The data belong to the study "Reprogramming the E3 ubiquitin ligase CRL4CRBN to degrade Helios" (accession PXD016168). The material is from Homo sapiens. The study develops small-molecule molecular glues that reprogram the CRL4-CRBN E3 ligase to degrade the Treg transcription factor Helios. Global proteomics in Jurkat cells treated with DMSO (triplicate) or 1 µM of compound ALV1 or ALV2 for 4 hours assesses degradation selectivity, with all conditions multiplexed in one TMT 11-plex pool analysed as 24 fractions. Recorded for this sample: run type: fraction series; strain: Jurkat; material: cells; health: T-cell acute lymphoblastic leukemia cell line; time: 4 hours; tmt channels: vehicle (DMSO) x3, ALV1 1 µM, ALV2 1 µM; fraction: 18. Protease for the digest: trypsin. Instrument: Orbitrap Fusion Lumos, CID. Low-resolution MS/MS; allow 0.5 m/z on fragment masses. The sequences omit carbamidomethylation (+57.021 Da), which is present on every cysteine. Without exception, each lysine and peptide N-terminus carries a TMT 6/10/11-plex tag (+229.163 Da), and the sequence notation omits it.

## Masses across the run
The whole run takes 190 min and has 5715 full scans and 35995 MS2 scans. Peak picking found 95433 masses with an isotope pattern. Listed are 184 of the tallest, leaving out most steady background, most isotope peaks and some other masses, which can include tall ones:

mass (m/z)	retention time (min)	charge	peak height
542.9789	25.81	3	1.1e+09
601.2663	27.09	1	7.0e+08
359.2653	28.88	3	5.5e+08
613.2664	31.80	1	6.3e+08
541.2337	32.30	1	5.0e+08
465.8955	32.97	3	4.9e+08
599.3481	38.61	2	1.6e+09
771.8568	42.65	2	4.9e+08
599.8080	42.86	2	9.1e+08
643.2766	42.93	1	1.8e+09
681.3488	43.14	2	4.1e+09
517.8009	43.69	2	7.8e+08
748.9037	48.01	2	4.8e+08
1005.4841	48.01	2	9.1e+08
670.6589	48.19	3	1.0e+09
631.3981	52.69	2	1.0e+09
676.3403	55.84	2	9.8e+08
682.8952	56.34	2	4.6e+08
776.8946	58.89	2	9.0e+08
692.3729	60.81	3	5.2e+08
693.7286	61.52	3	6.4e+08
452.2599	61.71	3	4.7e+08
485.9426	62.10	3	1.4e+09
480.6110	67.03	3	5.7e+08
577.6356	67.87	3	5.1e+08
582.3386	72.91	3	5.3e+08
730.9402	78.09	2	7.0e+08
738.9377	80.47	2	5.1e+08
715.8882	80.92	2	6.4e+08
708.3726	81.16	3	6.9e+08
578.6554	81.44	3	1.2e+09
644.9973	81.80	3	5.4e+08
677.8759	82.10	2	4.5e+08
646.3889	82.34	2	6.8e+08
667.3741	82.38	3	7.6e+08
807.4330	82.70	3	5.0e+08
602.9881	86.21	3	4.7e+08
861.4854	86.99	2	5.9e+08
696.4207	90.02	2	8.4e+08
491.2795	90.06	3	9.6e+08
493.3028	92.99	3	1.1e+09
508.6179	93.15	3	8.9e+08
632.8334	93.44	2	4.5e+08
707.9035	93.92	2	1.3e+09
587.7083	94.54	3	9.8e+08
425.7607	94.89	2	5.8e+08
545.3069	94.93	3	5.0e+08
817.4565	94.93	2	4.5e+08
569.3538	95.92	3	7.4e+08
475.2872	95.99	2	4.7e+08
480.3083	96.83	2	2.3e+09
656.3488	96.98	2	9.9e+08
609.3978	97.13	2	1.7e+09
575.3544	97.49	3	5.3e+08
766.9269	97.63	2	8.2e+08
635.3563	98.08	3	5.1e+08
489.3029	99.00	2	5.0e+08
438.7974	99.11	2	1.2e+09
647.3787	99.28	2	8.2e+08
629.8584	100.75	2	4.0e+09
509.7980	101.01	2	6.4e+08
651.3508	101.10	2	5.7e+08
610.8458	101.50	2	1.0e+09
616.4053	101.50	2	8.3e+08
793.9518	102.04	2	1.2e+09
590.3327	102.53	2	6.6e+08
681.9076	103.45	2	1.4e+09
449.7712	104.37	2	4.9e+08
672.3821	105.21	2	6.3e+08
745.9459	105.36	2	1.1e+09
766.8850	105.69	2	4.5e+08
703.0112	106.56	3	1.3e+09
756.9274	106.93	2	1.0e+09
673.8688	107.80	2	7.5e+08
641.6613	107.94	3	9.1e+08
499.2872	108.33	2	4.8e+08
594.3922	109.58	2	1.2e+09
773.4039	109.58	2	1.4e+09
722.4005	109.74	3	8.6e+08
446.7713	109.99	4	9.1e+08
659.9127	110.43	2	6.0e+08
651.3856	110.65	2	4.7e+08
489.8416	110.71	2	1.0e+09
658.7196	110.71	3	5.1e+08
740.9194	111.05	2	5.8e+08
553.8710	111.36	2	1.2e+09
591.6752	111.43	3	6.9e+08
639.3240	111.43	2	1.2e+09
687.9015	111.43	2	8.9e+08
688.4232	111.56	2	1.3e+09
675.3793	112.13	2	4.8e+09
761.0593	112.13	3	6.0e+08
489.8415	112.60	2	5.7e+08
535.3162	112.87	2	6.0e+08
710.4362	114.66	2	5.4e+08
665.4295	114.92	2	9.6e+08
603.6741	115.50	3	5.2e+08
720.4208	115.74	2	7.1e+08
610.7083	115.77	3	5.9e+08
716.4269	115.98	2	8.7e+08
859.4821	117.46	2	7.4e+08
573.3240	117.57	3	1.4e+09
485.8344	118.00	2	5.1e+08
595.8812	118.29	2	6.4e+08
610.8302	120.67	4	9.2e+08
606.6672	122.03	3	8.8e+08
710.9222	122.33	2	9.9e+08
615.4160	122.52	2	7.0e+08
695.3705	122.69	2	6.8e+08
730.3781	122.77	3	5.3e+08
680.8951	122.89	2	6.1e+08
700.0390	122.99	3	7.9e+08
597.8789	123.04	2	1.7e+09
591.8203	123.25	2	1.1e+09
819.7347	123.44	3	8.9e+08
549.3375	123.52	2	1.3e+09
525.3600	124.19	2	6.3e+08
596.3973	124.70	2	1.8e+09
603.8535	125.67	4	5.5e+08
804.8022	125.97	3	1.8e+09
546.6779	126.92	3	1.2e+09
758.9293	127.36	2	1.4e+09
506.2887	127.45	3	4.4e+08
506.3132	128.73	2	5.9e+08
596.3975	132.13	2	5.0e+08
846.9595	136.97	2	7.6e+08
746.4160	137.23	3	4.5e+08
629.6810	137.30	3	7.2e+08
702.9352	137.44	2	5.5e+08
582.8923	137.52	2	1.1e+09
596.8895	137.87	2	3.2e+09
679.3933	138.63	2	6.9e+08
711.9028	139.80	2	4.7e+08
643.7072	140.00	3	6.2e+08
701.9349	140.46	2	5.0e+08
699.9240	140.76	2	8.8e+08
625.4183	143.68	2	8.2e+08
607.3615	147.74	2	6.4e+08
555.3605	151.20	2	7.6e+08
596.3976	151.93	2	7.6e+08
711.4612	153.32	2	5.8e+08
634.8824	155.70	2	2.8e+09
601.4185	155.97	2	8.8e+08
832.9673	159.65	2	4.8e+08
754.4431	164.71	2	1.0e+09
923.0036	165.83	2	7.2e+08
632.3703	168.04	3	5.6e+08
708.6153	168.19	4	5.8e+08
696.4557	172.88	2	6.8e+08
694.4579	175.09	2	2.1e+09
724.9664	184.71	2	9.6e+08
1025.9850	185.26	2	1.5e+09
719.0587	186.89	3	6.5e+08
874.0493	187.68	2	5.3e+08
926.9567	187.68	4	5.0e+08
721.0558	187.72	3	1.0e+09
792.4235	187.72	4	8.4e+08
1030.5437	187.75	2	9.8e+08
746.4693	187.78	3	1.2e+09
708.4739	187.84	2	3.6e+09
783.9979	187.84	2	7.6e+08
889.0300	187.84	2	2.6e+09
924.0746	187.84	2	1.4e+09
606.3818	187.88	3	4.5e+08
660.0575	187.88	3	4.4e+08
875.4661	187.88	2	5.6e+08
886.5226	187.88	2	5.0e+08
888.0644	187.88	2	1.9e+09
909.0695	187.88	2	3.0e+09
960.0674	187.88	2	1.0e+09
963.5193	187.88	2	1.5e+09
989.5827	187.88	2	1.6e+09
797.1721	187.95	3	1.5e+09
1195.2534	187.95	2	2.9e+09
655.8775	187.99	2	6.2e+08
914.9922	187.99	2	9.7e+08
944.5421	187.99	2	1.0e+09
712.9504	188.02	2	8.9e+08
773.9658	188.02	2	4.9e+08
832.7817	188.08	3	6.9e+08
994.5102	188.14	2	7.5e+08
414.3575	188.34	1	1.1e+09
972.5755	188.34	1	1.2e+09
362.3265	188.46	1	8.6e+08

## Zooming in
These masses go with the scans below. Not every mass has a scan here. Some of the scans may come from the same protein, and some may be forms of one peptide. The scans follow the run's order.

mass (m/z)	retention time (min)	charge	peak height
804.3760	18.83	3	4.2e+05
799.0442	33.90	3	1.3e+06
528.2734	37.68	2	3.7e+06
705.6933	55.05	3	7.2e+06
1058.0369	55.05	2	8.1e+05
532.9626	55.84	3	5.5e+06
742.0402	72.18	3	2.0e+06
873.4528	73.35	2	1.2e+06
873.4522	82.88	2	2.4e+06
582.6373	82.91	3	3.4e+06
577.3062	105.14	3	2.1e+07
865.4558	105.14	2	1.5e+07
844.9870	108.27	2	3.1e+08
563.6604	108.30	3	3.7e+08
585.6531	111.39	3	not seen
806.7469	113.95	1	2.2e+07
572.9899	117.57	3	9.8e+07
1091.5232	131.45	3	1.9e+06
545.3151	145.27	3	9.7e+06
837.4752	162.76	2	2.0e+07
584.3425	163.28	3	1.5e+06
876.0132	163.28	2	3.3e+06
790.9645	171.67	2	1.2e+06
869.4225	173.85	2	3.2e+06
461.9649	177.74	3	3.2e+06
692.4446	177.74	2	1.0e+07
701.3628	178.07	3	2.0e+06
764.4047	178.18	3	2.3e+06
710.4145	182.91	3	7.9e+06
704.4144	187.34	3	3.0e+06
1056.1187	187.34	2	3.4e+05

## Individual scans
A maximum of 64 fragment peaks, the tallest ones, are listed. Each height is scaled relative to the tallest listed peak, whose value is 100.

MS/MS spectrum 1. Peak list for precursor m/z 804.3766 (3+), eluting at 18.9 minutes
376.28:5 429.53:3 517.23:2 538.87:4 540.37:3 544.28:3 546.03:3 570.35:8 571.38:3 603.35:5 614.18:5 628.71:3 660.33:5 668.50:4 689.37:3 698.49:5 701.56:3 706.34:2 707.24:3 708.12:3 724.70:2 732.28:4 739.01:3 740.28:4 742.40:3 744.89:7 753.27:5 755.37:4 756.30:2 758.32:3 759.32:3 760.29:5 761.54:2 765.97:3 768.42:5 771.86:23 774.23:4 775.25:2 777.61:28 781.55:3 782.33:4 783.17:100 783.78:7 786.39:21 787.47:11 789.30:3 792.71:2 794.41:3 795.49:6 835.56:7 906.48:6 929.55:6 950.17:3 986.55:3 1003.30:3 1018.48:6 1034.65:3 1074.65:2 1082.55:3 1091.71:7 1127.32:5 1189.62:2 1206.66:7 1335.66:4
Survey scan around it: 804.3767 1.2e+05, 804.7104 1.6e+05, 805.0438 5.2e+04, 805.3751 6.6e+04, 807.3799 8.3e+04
Candidate peptides:
- NAEYQANADEM[Oxidation]ACQGHK (almost certain, 99%)
From: Tubulin monoglutamylase TTLL4 (TTLL4, Q14679)
Identified fragments: b12++ 777.61; y3 570.35; b5 835.56; b9 1206.66; b8 1091.71; b16++ 1018.48; y6 929.55; b6 906.48; y8++ 603.35; y1 376.28; y4 698.49; b10 1335.66; b3 544.28; y16++ 1034.65; y3 13C 571.38; b4-H2O 689.37

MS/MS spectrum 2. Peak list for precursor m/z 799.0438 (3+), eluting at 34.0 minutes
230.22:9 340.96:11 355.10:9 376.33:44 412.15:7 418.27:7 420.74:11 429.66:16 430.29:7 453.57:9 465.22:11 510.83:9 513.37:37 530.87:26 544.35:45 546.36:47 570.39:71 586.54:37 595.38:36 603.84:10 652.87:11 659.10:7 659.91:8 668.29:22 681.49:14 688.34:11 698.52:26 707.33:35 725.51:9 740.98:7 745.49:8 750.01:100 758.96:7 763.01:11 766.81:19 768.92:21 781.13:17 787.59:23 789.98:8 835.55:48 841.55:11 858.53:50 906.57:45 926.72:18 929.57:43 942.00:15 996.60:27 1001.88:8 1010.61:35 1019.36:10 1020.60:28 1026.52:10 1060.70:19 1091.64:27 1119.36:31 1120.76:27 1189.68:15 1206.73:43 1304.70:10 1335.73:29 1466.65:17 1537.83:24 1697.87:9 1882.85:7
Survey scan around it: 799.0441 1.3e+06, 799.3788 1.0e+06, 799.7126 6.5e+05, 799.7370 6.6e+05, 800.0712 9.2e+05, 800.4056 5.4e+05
Compared with scan 1, this peptide measures about 16.00 Da lighter. Shared peaks include that scan's b6, b8, b9, b10, y1, y3, y4 and y6. Shifted by that mass, divided by the ion's charge: scan 1's b16++ to 1010.61, y8++ to 595.38, y16++ to 1026.52.
Candidate peptides:
- NAEYQANADEMACQGHK (almost certain, 99%)
From: Tubulin monoglutamylase TTLL4 (TTLL4, Q14679)
Identified fragments: y3 570.39; y5 858.53; b5 835.55; b8++ 546.36; b3 544.35; b6 906.57; y1 376.33; y6 929.57; b9 1206.73; y2 513.37; y8-H2O++ 586.54; y8++ 595.38; b16++ 1010.61; b4 707.33; b10 1335.73; b7 1020.60; b8 1091.64; y7++ 530.87; y4 698.52; b12 1537.83; b10++ 668.29; y7 1060.70; y14++ 926.72; b11 1466.65; y12++ 781.13; b15++ 942.00; y8 1189.68; y4-NH3 681.49; y9++ 652.87; y10++ 688.34; y5-NH3 841.55; y9 1304.70; y16++ 1026.52; b9++ 603.84; b13 1697.87; b7++ 510.83; y11++ 745.49; b5++ 418.27; b15 1882.85

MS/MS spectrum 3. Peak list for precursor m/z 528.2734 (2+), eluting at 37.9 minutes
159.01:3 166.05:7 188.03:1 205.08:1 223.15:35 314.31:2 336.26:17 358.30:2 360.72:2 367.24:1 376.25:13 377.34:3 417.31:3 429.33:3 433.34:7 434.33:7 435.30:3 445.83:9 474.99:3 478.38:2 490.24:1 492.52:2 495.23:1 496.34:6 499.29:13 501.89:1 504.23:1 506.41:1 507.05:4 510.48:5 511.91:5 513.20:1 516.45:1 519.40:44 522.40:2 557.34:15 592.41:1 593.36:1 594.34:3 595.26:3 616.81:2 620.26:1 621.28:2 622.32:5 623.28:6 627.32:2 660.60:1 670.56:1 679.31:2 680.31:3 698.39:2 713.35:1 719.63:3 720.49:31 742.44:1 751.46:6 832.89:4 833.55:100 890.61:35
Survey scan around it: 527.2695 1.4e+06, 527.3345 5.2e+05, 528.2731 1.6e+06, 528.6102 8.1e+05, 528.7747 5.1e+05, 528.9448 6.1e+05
Candidate peptides:
- QAQYLGM[Oxidation] (almost certain, 99%)
From: Adenosylhomocysteinase (AHCY, P23526)
Identified fragments: b5 833.55; precursor-H2O++ 519.40; y2 223.15; b6 890.61; b4 720.49; y3 336.26; b3 557.34; y4 499.29; y1 166.05; b2 429.33; y5 627.32

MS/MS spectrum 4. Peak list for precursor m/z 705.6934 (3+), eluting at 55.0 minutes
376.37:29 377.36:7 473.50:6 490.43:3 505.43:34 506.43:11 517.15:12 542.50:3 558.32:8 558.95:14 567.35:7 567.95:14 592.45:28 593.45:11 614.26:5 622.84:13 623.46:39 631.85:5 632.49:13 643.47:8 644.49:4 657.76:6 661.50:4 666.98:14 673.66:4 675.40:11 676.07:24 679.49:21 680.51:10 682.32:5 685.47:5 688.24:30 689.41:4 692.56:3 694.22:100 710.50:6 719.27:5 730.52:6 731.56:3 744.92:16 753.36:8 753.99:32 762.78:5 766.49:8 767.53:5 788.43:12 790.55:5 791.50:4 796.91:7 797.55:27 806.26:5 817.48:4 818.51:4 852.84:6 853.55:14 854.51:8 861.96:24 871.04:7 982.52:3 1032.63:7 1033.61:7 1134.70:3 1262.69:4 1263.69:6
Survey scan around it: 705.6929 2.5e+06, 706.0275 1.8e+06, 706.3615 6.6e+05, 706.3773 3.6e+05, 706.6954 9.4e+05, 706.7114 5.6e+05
Candidate peptides:
- LCSLSNQTESSSSEK (almost certain, 99%)
From: Probable E3 ubiquitin-protein ligase HECTD4 (HECTD4, Q9Y4D8)
Identified fragments: y2 505.43; y1 376.37; y3 592.45; y4 679.49; y6 853.55; b9-H2O++ 622.84; b7++ 517.15; b10++ 675.40; y2 13C 506.43; y3 13C 593.45; y4 13C 680.51; y5 766.49; b12-H2O++ 753.36; y6 13C 854.51; b13-H2O++ 796.91; b7 1032.63; y1 13C 377.36; b8++ 567.35; b5 790.55; y5 13C 767.53; b4-H2O 685.47; y4-H2O 661.50; b9 1262.69; y8++ 542.50; y7 982.52

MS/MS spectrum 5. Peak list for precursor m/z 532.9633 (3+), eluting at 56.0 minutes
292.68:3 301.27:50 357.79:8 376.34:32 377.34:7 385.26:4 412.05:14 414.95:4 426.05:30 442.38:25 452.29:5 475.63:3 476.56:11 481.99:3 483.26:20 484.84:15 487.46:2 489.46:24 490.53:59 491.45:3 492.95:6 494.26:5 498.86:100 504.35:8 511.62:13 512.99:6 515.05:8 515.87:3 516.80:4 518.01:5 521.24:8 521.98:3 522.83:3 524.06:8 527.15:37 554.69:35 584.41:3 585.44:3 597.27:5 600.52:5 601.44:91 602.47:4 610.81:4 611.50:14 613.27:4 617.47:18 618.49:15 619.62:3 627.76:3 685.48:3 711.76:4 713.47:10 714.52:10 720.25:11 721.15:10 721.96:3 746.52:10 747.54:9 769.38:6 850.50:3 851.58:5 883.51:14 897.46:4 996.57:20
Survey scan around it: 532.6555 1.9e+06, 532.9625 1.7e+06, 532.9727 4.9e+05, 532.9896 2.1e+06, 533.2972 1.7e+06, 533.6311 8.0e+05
Candidate peptides:
- ELELLCSM[Oxidation]K (highly likely, 95%)
From: Probable E3 ubiquitin-protein ligase HECTD4 (HECTD4, Q9Y4D8)
Identified fragments: y6++ 498.86; b3 601.44; b3++ 301.27; precursor-H2O+++ 527.15; y1 376.34; y5++ 442.38; y6 996.57; y5 883.51; b8++ 611.50; b4 714.52; b4++ 357.79; y1 13C 377.34

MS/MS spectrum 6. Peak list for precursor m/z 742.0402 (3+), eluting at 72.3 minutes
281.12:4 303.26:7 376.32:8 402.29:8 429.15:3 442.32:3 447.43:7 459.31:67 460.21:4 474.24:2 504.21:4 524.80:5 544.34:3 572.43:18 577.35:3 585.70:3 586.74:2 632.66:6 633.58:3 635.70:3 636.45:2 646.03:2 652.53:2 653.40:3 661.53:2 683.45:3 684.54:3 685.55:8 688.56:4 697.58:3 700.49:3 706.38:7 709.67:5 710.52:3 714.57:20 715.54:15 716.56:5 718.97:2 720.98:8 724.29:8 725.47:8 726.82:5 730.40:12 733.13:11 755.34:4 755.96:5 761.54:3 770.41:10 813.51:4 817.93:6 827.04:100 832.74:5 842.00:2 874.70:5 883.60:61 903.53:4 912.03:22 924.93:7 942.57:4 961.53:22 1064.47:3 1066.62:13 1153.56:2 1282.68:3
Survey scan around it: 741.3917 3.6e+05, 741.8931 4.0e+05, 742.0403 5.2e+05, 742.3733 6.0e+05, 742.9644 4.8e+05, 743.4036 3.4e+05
Candidate peptides:
- QGEGNSTYSEEQLLGVQR (almost certain, 99%)
From: DnaJ homolog subfamily C member 18 (DNAJC18, Q9H819)
Identified fragments: b13++ 827.04; y4 459.31; b14++ 883.60; b16++ 961.53; b15++ 912.03; y5 572.43; b8 1066.62; b12++ 770.41; y3 402.29; y6 685.55; y2 303.26; b11++ 706.38; y7 813.51; y8 942.57; b7 903.53; y4 13C 460.21; b10 1282.68; y4-NH3 442.32; b3 544.34; b9++ 577.35; b9 1153.56; y11++ 661.53

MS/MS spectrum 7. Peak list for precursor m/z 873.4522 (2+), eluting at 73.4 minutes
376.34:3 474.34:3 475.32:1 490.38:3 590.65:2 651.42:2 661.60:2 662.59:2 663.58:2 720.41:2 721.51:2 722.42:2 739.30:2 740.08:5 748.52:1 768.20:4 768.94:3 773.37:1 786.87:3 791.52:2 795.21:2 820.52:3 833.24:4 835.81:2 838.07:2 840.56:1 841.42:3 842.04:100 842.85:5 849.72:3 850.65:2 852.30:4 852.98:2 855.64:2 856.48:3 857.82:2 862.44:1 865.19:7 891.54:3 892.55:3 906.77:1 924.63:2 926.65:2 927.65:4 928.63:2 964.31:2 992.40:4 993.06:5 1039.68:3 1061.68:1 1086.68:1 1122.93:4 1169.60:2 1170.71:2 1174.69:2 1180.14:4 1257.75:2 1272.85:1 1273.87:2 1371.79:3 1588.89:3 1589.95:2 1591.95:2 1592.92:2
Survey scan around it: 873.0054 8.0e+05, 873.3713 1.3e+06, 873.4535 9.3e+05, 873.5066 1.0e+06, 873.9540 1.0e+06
Candidate peptides:
- SM[Oxidation]IMFGSQENK (more likely than not, 70%)
- SMIM[Oxidation]FGSQENK (less likely, 20%)
From: E3 ubiquitin-protein ligase UBR5 (UBR5, O95071)
Identified fragments (top candidate): y1 376.34; y6 891.54; y2 490.38

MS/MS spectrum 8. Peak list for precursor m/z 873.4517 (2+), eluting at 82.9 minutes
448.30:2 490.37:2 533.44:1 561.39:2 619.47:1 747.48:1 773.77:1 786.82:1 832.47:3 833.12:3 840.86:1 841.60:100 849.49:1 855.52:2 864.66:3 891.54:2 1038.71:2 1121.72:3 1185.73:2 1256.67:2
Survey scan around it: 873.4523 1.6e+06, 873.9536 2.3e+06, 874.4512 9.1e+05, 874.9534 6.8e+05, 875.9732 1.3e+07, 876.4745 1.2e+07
Candidate peptides:
- SMIM[Oxidation]FGSQENK (highly likely, 90%)
From: E3 ubiquitin-protein ligase UBR5 (UBR5, O95071)
Identified fragments: precursor-H2O++ 864.66; b3 561.39; b5 855.52; y6 891.54; y7 1038.71; b2 448.30; b9 1256.67; y2 490.37; y3 619.47; y4 747.48; a3 533.44

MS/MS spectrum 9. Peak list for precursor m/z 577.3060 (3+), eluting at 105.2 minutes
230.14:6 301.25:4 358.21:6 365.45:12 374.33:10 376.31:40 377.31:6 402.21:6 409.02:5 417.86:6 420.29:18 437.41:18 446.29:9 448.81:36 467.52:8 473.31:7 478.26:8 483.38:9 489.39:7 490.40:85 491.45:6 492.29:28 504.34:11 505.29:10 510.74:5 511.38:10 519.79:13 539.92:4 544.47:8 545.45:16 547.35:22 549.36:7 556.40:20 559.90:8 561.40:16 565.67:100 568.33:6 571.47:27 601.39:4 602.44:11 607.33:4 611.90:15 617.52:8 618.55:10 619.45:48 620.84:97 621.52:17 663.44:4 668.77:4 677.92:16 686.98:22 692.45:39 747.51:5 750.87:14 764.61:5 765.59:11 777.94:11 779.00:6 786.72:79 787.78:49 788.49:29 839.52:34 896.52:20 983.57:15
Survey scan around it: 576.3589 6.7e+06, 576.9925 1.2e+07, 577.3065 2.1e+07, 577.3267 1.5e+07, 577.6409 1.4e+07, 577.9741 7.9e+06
Compared with scan 8, the neutral mass is about 15.99 Da lighter. The peaks in common include scan 8's b3, y2, y3 and y4. Moved by the same mass: that scan's b5 to 839.52.
Candidate peptides:
- SMIMFGSQENK (almost certain, 99%)
From: E3 ubiquitin-protein ligase UBR5 (UBR5, O95071)
Identified fragments: b9++ 620.84; y2 490.40; y3 619.45; y1 376.31; b4 692.45; b6++ 448.81; b5 839.52; b7++ 492.29; precursor-H2O+++ 571.47; b8-H2O++ 547.35; b8++ 556.40; b6 896.52; a2 or b5++ 420.29; y6-H2O++ 437.41; b10++ 677.92; b3 561.40; b9-H2O++ 611.90; b7 983.57; y7++ 519.79; y3-NH3 602.44; y4++ 374.33; y6++ 446.29; b7-H2O++ 483.38; y2-NH3 473.31; y5++ 417.86; y2 13C 491.45; y1 13C 377.31; y4 747.51; y3-H2O 601.39

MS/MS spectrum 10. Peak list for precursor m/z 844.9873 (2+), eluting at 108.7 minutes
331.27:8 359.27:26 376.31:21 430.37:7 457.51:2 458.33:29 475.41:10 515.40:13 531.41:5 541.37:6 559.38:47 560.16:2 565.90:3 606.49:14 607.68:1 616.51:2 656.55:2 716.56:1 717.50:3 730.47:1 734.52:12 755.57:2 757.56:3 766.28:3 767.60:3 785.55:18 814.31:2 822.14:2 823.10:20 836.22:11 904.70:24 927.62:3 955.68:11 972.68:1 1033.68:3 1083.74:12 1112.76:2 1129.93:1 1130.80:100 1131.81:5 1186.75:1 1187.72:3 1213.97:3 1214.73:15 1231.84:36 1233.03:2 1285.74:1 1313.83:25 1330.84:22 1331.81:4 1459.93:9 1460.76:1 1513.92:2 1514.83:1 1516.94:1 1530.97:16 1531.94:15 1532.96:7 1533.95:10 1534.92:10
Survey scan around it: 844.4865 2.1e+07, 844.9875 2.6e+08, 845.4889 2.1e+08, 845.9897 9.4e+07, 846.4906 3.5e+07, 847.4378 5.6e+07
Candidate peptides:
- EVTPEGLQMVK (almost certain, 99%)
From: Bifunctional phosphoribosylaminoimidazole carboxylase/phosphoribosylaminoimidazole succinocarboxamide synthetase (PAICS, P22234)
Identified fragments: y8 1130.80; b3 559.38; y9 1231.84; b2 458.33; b1 359.27; b10 1313.83; y6 904.70; y10 1330.84; y1 376.31; b5 785.55; b9 1214.73; y3 606.49; b8 1083.74; y4 734.52; b7 955.68; precursor-H2O++ 836.22; y2 475.41; a1 331.27; a2 430.37; b3-H2O 541.37; a3 531.41; y8 13C 1131.81; y10 13C 1331.81; y7 1033.68; b5-H2O 767.60; a5 757.56; y4-NH3 717.50; y8++ 565.90; a7 927.62; y9 13C 1233.03; y9++ 616.51; y8-H2O 1112.76; y4-H2O 716.56; y3 13C 607.68

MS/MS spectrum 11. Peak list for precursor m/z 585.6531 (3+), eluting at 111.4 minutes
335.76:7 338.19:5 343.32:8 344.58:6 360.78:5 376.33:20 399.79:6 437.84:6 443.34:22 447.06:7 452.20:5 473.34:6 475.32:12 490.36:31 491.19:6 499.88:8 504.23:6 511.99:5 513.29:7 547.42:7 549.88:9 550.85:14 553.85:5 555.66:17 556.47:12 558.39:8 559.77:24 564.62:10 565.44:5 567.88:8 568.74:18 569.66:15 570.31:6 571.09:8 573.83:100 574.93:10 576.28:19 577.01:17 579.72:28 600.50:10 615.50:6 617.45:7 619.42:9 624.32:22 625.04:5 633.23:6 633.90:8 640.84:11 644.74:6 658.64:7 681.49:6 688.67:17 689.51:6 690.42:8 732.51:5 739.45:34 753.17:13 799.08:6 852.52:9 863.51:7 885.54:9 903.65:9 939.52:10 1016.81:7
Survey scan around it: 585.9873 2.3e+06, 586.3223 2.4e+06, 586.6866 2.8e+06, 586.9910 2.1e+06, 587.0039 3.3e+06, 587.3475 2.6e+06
Candidate peptides:
- LPFTQSIYTHYR (almost certain, 98%)
From: Trafficking protein particle complex subunit 14 (TRAPPC14, Q8WVR3)
Identified fragments: y5 739.45; precursor-H2O+++ 579.72; b6-H2O++ 443.34; y4 576.28; y3 475.32; b9++ 640.84; y7 939.52; b6-H2O 885.54; b6 903.65; y6 852.52; b1 343.32; b7-H2O++ 499.88; y4-H2O 558.39; b7 1016.81; y2 338.19

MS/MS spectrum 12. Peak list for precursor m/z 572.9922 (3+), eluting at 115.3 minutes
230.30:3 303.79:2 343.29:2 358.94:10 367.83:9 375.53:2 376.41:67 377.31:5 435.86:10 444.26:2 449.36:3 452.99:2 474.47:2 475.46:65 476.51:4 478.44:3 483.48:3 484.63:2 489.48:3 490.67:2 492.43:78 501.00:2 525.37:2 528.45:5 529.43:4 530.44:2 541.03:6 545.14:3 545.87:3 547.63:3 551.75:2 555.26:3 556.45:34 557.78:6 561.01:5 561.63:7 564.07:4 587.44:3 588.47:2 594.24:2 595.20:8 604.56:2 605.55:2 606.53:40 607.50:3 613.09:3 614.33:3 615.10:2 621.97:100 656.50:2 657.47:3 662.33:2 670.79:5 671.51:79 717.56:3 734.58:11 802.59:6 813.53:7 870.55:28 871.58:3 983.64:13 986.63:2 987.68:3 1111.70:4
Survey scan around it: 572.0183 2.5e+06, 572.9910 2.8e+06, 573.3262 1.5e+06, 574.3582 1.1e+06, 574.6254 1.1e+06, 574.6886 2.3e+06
Compared with scan 10, this peptide measures about 27.99 Da heavier. Shared peaks include scan 10's y1, y2, y3 and y4. Moved by the same mass: scan 10's b3 to 587.44, b5 to 813.53, b7 to 983.64, b8 to 1111.70.
Candidate peptides:
- EVT[Formyl]PEGLQMVK (highly likely, 85%)
From: Bifunctional phosphoribosylaminoimidazole carboxylase/phosphoribosylaminoimidazole succinocarboxamide synthetase (PAICS, P22234)
Identified fragments: b9++ 621.97; b10++ 671.51; b7++ 492.43; y1 376.41; y2 475.46; y3 606.53; b8++ 556.45; b6 870.55; b7 983.64; y4 734.58; y4-H2O++ 358.94; b6++ 435.86; y4++ 367.83; b5 813.53; y1 13C 377.31; y2 13C 476.51; b8 1111.70; b3 587.44; y4-NH3 717.56; b6 13C 871.58; y3 13C 607.50; y3++ 303.79

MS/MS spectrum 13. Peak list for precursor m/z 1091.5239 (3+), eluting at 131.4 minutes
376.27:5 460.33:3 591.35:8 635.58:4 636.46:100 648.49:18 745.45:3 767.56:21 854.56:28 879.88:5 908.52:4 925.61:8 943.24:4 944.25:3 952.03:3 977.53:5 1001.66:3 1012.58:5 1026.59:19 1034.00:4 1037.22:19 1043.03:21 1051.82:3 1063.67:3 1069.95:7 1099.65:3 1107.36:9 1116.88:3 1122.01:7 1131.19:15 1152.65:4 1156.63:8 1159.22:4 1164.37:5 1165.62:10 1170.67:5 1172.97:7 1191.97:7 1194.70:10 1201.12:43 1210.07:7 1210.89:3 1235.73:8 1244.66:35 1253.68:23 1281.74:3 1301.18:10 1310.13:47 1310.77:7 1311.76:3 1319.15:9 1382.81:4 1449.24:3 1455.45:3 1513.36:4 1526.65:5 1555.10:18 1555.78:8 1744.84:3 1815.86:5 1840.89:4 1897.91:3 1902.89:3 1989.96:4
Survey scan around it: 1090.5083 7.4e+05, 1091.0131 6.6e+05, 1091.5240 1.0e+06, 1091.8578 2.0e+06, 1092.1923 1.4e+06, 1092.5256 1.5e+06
Candidate peptides:
- TEMGPPPSPASTCSDASSIASSASMPYK (almost certain, 99%)
From: E3 ubiquitin-protein ligase UBR5 (UBR5, O95071)
Identified fragments: y3 636.46; b25-H2O++ 1310.13; b23-H2O++ 1201.12; b24-H2O++ 1244.66; y5 854.56; b24++ or a11 1253.68; b19-H2O++ 1043.03; y4 767.56; b8 1026.59; b4 648.49; b21++ 1131.19; b10 1194.70; b22-H2O++ 1165.62; b25++ 1319.15; b3 591.35; y6 925.61; b23++ 1210.07; y9 1170.67; y7 1012.58; y1 376.27; b16 1815.86; b18 1989.96; b12 1382.81; y9-H2O 1152.65; b17 1902.89; b11 1281.74; b2 460.33; b27++ 1449.24; b5 745.45; b15 1744.84; b17++ 952.03; y8 1099.65

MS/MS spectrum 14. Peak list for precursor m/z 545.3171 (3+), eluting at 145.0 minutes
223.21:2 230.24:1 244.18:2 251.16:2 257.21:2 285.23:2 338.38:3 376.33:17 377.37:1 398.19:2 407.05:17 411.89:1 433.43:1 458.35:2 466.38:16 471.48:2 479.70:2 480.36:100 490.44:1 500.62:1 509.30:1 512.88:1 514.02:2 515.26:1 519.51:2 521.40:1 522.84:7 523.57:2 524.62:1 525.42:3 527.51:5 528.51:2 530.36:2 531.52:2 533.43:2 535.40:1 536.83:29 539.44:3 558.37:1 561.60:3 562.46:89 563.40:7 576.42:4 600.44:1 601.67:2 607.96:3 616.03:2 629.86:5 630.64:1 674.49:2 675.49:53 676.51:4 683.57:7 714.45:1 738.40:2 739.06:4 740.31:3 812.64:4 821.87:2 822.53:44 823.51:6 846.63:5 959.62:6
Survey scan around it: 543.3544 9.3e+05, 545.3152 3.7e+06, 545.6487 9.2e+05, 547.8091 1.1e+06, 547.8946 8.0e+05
Candidate peptides:
- MNTVFHIWK (almost certain, 98%)
From: Protein NipSnap homolog 3A (NIPSNAP3A, Q9UFN0)
Identified fragments: y5++ or b6++ 480.36; y2 562.46; y3 or b4 675.49; b5 822.53; b7++ 536.83; y1 376.33; y4++ 407.05; y2 13C 563.40; b5 13C 823.51; b8++ 629.86; y4 812.64; b3 576.42; y1 13C 377.37

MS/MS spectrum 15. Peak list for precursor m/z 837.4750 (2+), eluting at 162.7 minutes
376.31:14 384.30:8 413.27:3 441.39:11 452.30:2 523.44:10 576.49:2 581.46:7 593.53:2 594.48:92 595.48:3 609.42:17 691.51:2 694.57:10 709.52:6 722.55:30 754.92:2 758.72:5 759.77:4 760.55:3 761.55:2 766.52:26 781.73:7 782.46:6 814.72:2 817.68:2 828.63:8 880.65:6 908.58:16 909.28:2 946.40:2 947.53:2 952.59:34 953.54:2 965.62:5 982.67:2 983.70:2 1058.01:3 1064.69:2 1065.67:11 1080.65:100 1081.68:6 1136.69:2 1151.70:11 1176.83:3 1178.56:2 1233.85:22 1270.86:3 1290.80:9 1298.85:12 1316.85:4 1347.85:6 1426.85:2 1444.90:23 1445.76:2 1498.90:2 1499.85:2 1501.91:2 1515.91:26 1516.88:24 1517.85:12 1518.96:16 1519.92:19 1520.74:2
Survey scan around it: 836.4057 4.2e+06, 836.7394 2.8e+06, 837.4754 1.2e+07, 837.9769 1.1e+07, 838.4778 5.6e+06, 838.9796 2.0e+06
Candidate peptides:
- PGGPALWGDAFK (almost certain, 99%)
From: Protein NipSnap homolog 3A (NIPSNAP3A, Q9UFN0)
Identified fragments: b9 1080.65; y3 594.48; y6 952.59; b6 722.55; y5 766.52; y9 1233.85; b5 609.42; b7 908.58; y1 376.31; b11 1298.85; y7 1065.67; b10 1151.70; b3 441.39; y2 523.44; a6 694.57; y10 1290.80; precursor-H2O++ 828.63; b2 384.30; a5 581.46; y11 1347.85; y4 709.52; a7 880.65; b9 13C 1081.68; b8 965.62; a11 1270.86; a3 413.27; y3 13C 595.48; y6 13C 953.54; b8-H2O 947.53; y8 1136.69; y4-H2O 691.51; y3-H2O 576.49

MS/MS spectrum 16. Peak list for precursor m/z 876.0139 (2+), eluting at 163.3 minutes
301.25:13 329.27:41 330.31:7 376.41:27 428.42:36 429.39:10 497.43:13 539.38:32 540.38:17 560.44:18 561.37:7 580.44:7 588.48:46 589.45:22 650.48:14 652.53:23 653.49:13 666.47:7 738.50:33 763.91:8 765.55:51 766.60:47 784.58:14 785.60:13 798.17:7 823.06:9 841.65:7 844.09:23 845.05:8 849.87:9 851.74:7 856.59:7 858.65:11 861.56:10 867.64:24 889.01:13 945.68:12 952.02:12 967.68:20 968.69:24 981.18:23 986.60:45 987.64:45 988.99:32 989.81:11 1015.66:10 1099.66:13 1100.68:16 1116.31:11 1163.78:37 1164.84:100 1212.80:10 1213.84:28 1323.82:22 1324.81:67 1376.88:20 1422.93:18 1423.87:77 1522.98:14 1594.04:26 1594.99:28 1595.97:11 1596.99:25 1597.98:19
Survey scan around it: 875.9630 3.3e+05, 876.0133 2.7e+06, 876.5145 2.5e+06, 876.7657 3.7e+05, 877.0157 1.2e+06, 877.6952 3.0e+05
Candidate peptides:
- VVCPVSDILYK (almost certain, 99%)
From: Branched-chain-amino-acid aminotransferase, cytosolic (BCAT1, P54687)
Identified fragments: y4 765.55; b3 588.48; b7 986.60; b1 329.27; y8 1163.78; b2 428.42; y2 539.38; y1 376.41; y3 652.53; b3 13C 589.45; y9 1323.82; y6 967.68; a3 560.44; y10 1422.93; b5 784.58; b8 1099.66; a1 301.25; b9 1212.80; b2 13C 429.39

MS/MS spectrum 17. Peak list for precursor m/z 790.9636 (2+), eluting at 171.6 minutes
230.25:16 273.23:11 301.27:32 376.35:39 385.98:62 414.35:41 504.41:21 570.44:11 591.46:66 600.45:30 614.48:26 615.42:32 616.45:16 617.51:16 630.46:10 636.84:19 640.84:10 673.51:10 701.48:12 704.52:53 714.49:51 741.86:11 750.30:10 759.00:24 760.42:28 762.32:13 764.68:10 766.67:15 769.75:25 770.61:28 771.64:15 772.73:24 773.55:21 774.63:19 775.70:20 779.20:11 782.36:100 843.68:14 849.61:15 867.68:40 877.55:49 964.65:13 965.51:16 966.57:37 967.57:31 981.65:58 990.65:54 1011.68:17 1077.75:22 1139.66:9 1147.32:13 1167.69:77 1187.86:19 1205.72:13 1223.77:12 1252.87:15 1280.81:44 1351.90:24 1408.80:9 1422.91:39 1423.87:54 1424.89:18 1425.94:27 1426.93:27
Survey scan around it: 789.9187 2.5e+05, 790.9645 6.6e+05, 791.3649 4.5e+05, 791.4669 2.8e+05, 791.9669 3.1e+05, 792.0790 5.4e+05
Candidate peptides:
- ALWNYLSQK (almost certain, 99%)
From: Tubulin monoglutamylase TTLL4 (TTLL4, Q14679)
Identified fragments: precursor-H2O++ 782.36; y7 1167.69; y3 591.46; y6 981.65; b6 990.65; y4 704.52; b4 714.49; b5 877.55; y8 1280.81; b2 414.35; y5 867.68; y1 376.35; b1 301.27; b3 600.45; b7 1077.75; y2 504.41; y5-H2O 849.61; b8 1205.72; a1 273.23; y8++ 640.84

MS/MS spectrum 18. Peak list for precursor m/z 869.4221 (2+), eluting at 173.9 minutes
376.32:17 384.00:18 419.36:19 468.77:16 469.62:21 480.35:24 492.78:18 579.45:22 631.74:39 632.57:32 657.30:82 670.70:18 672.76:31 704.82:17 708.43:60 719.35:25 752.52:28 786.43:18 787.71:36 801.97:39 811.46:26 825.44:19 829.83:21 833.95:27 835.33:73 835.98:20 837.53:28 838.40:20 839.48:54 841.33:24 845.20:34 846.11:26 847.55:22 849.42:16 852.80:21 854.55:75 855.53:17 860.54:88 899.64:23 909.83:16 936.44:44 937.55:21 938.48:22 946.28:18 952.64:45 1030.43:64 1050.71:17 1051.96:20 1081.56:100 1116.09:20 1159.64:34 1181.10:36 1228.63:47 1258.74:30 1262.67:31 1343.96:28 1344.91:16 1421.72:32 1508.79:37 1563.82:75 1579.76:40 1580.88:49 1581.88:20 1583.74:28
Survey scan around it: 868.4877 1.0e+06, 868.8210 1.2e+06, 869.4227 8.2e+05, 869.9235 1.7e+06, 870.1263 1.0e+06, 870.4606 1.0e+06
Candidate peptides:
- SYVEMLEFYGDR (almost certain, 99%)
From: TATA box-binding protein-associated factor RNA polymerase I subunit A (TAF1A, Q15573)
Identified fragments: b7 1081.56; precursor-H2O++ 860.54; y5 657.30; b11 1563.82; y8 1030.43; b4 708.43; b5 839.48; b8 1228.63; b6 952.64; y9 1159.64; y11 1421.72; y10 1258.74; a5 811.46; b2 480.35; b3 579.45; y6 786.43

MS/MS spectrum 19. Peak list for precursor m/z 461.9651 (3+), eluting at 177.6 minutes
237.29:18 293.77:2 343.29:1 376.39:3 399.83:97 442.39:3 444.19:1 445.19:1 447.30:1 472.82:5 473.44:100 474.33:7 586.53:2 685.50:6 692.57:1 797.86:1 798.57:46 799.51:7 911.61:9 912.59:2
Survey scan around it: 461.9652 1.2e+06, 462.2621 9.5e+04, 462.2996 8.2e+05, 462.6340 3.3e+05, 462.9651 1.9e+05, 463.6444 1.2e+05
Candidate peptides:
- LPMNLLPK (almost certain, 98%)
From: Deubiquitinating protein VCPIP1 (VCPIP1, Q96JH7)
Identified fragments: y2 473.44; b5++ 399.83; b5 798.57; y2++ 237.29; b6 911.61; y2 13C 474.33; b5 13C 799.51; b4 685.50; y6++ 472.82; y1 376.39; y3++ 293.77; y3 586.53; b6 13C 912.59

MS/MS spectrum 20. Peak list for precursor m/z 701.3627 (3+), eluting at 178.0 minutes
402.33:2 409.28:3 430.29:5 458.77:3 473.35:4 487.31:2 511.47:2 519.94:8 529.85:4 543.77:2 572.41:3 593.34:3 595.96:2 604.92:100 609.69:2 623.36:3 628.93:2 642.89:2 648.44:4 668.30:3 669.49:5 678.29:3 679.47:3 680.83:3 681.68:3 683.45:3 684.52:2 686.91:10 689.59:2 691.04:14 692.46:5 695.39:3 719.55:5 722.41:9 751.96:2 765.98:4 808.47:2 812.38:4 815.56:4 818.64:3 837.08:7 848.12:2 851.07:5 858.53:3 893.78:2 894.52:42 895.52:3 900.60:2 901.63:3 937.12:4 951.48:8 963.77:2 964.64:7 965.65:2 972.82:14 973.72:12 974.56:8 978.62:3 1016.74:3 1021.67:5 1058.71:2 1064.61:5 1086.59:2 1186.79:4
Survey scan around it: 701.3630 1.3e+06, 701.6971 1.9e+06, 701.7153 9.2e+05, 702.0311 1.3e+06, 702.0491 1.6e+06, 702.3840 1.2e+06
Candidate peptides:
- AEYEGDGIPTVFVAVAGR with a sodium ion in place of a proton (+21.982 Da) (unlocalised) (highly likely, 90%)
From: Bifunctional phosphoribosylaminoimidazole carboxylase/phosphoribosylaminoimidazole succinocarboxamide synthetase (PAICS, P22234)
Identified fragments: y14++ 691.04; b4 722.41; y16++ 837.08; b2 430.29; y7 719.55; y5 473.35; y12 1186.79; y6 572.41; b3 593.34; y10 1016.74; y8 818.64; b8 1086.59

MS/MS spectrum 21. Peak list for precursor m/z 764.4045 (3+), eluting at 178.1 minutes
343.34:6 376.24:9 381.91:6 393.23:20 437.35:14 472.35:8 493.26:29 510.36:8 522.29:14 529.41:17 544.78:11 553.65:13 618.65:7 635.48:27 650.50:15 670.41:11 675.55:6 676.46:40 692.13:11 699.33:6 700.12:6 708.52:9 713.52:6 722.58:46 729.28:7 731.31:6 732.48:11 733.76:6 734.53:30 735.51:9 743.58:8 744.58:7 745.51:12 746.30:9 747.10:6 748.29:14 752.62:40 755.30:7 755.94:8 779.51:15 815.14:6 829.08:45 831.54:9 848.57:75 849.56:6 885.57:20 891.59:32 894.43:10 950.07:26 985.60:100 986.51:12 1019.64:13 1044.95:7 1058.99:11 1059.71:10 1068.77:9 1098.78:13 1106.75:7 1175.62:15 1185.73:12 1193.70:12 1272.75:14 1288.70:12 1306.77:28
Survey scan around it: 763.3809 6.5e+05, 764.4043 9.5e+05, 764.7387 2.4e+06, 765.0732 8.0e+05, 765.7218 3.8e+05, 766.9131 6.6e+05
Candidate peptides:
- LEGFSQQSSIHNVLEAFR (almost certain, 99%)
From: Tectonic-like complex member MKS1 (MKS1, Q9NXB0)
Identified fragments: y8 985.60; y7 848.57; b11++ 722.58; b13++ 829.08; b4 676.46; b6 891.59; y6 734.53; b10 1306.77; y5 635.48; b15++ 950.07; y3 393.23; b14++ 885.57; b3 529.41; b12++ 779.51; y17+++ 650.50; y11 1272.75; y4 522.29; y9 1098.78; b7 1019.64; b5-H2O 745.51; y10 1185.73; y8 13C 986.51; b9 1193.70; y12-H2O++ 692.13; b17++ 1058.99; y3-NH3 376.24; y7-NH3 831.54; y6 13C 735.51; b2 472.35; y13-H2O++ 755.94; b8 1106.75; b11-H2O++ 713.52; b1 343.34; y7 13C 849.56

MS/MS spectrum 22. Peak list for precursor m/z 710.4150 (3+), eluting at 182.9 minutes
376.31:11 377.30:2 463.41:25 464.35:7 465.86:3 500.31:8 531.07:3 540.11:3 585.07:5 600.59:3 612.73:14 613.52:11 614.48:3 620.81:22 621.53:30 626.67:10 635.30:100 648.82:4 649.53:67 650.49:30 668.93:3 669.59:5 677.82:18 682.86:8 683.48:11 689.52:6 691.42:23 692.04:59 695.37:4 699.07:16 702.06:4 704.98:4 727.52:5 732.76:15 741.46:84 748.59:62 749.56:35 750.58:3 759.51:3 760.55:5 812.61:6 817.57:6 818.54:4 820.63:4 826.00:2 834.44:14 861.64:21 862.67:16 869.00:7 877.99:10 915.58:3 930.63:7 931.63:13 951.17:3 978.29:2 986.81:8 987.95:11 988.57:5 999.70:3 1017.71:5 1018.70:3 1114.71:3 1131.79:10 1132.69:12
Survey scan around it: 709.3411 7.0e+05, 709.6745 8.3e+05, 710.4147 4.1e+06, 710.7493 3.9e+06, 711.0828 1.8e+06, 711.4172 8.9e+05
Candidate peptides:
- AAQIFGLSNHLVWSK (almost certain, 99%)
From: Bifunctional phosphoribosylaminoimidazole carboxylase/phosphoribosylaminoimidazole succinocarboxamide synthetase (PAICS, P22234)
Identified fragments: b10++ 635.30; y3 649.53; y4 748.59; y4 13C 749.56; y3 13C 650.49; y2 463.41; b11++ 691.42; y5 861.64; b13++ 834.44; y1 376.31; b9 1131.79; y2 13C 464.35; b7 930.63; b6 817.57; b8 1017.71; b5 760.55; b6 13C 818.54; b8-H2O 999.70; b7++ 465.86; b8 13C 1018.70; y8++ 600.59; b9-NH3 1114.71; y1 13C 377.30

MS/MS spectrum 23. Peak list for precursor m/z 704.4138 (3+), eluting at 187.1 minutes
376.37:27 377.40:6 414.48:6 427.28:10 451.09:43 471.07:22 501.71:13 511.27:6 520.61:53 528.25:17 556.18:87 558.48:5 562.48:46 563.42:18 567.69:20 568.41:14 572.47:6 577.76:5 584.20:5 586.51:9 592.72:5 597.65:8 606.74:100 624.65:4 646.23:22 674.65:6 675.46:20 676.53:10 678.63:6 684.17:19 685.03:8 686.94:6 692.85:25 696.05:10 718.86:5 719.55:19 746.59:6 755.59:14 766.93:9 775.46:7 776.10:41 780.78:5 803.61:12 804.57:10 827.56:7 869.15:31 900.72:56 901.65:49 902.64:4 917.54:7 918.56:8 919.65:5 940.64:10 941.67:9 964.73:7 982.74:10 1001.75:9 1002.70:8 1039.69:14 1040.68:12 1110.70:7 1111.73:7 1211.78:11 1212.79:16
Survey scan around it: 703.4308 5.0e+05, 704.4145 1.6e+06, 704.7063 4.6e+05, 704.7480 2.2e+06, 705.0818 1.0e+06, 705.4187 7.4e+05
Candidate peptides:
- QPSADVLVATPGALWK (almost certain, 99%)
From: Probable ATP-dependent RNA helicase DDX28 (DDX28, Q9NUL7)
Identified fragments: b10++ 606.74; b9++ 556.18; y6 900.72; b8++ 520.61; y2 562.48; y6++ 451.09; y1 376.37; y11++ 692.85; y3 675.46; y2 13C 563.42; b8 1039.69; y5 803.61; b10 1211.78; b7 940.64; a2 427.28; y3 13C 676.53; y9++ 586.51; y7 1001.75; b14++ 775.46; b6 827.56; b9 1110.70; b12-H2O++ 674.65; y1 13C 377.40; y4 746.59

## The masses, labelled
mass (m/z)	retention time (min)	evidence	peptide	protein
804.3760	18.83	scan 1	NAEYQANADEM[Oxidation]ACQGHK	TTLL4
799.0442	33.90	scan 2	NAEYQANADEMACQGHK	TTLL4
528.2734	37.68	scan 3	QAQYLGM[Oxidation]	AHCY
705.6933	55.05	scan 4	LCSLSNQTESSSSEK	HECTD4
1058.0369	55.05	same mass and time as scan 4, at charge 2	LCSLSNQTESSSSEK	HECTD4
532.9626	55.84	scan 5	ELELLCSM[Oxidation]K	HECTD4
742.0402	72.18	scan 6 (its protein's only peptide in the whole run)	QGEGNSTYSEEQLLGVQR	DNAJC18 (rests on one peptide)
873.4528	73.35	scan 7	SM[Oxidation]IMFGSQENK (site uncertain)	UBR5
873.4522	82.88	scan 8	SMIM[Oxidation]FGSQENK	UBR5
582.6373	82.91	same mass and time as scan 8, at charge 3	SMIM[Oxidation]FGSQENK	UBR5
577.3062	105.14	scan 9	SMIMFGSQENK	UBR5
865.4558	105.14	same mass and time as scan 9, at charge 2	SMIMFGSQENK	UBR5
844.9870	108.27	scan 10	EVTPEGLQMVK	PAICS
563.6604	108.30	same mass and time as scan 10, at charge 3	EVTPEGLQMVK	PAICS
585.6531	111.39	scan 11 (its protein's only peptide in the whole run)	LPFTQSIYTHYR	TRAPPC14 (rests on one peptide)
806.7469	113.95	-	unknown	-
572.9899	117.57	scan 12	EVT[Formyl]PEGLQMVK	PAICS
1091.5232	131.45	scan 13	TEMGPPPSPASTCSDASSIASSASMPYK	UBR5
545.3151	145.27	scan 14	MNTVFHIWK	NIPSNAP3A
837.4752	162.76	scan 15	PGGPALWGDAFK	NIPSNAP3A
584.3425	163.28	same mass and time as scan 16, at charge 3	VVCPVSDILYK	BCAT1
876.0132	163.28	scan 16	VVCPVSDILYK	BCAT1
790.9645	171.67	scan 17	ALWNYLSQK	TTLL4
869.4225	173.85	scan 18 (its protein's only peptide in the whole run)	SYVEMLEFYGDR	TAF1A (rests on one peptide)
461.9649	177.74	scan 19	LPMNLLPK	VCPIP1
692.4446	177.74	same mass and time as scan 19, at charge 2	LPMNLLPK	VCPIP1
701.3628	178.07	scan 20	AEYEGDGIPTVFVAVAGR + a sodium ion in place of a proton (+21.982 Da) (site open)	PAICS
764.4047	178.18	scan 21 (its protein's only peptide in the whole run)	LEGFSQQSSIHNVLEAFR	MKS1 (rests on one peptide)
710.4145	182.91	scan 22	AAQIFGLSNHLVWSK	PAICS
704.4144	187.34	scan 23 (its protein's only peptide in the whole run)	QPSADVLVATPGALWK	DDX28 (rests on one peptide)
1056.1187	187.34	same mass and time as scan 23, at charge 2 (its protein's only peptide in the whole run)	QPSADVLVATPGALWK	DDX28 (rests on one peptide)

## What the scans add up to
- Scans 1, 2 and 17: 2 peptides of Tubulin monoglutamylase TTLL4 (TTLL4, Q14679). These scans cover residues 817-833 and 838-846 of its 1199 residues.
- Scans 4 and 5: 2 peptides of Probable E3 ubiquitin-protein ligase HECTD4 (HECTD4, Q9Y4D8). These scans cover residues 999-1007 and 1298-1312 of its 3996 residues.
- Scans 7, 8, 9 and 13: 2 peptides of E3 ubiquitin-protein ligase UBR5 (UBR5, O95071). These scans cover residues 605-632 and 1341-1351 of its 2799 residues.
- Scans 10, 12, 20 and 22: 3 peptides of Bifunctional phosphoribosylaminoimidazole carboxylase/phosphoribosylaminoimidazole succinocarboxamide synthetase (PAICS, P22234). These scans cover residues 236-246, 314-331 and 387-401 of its 425 residues.
- Scans 14 and 15: 2 peptides of Protein NipSnap homolog 3A (NIPSNAP3A, Q9UFN0). These scans cover residues 81-89 and 155-166 of its 247 residues.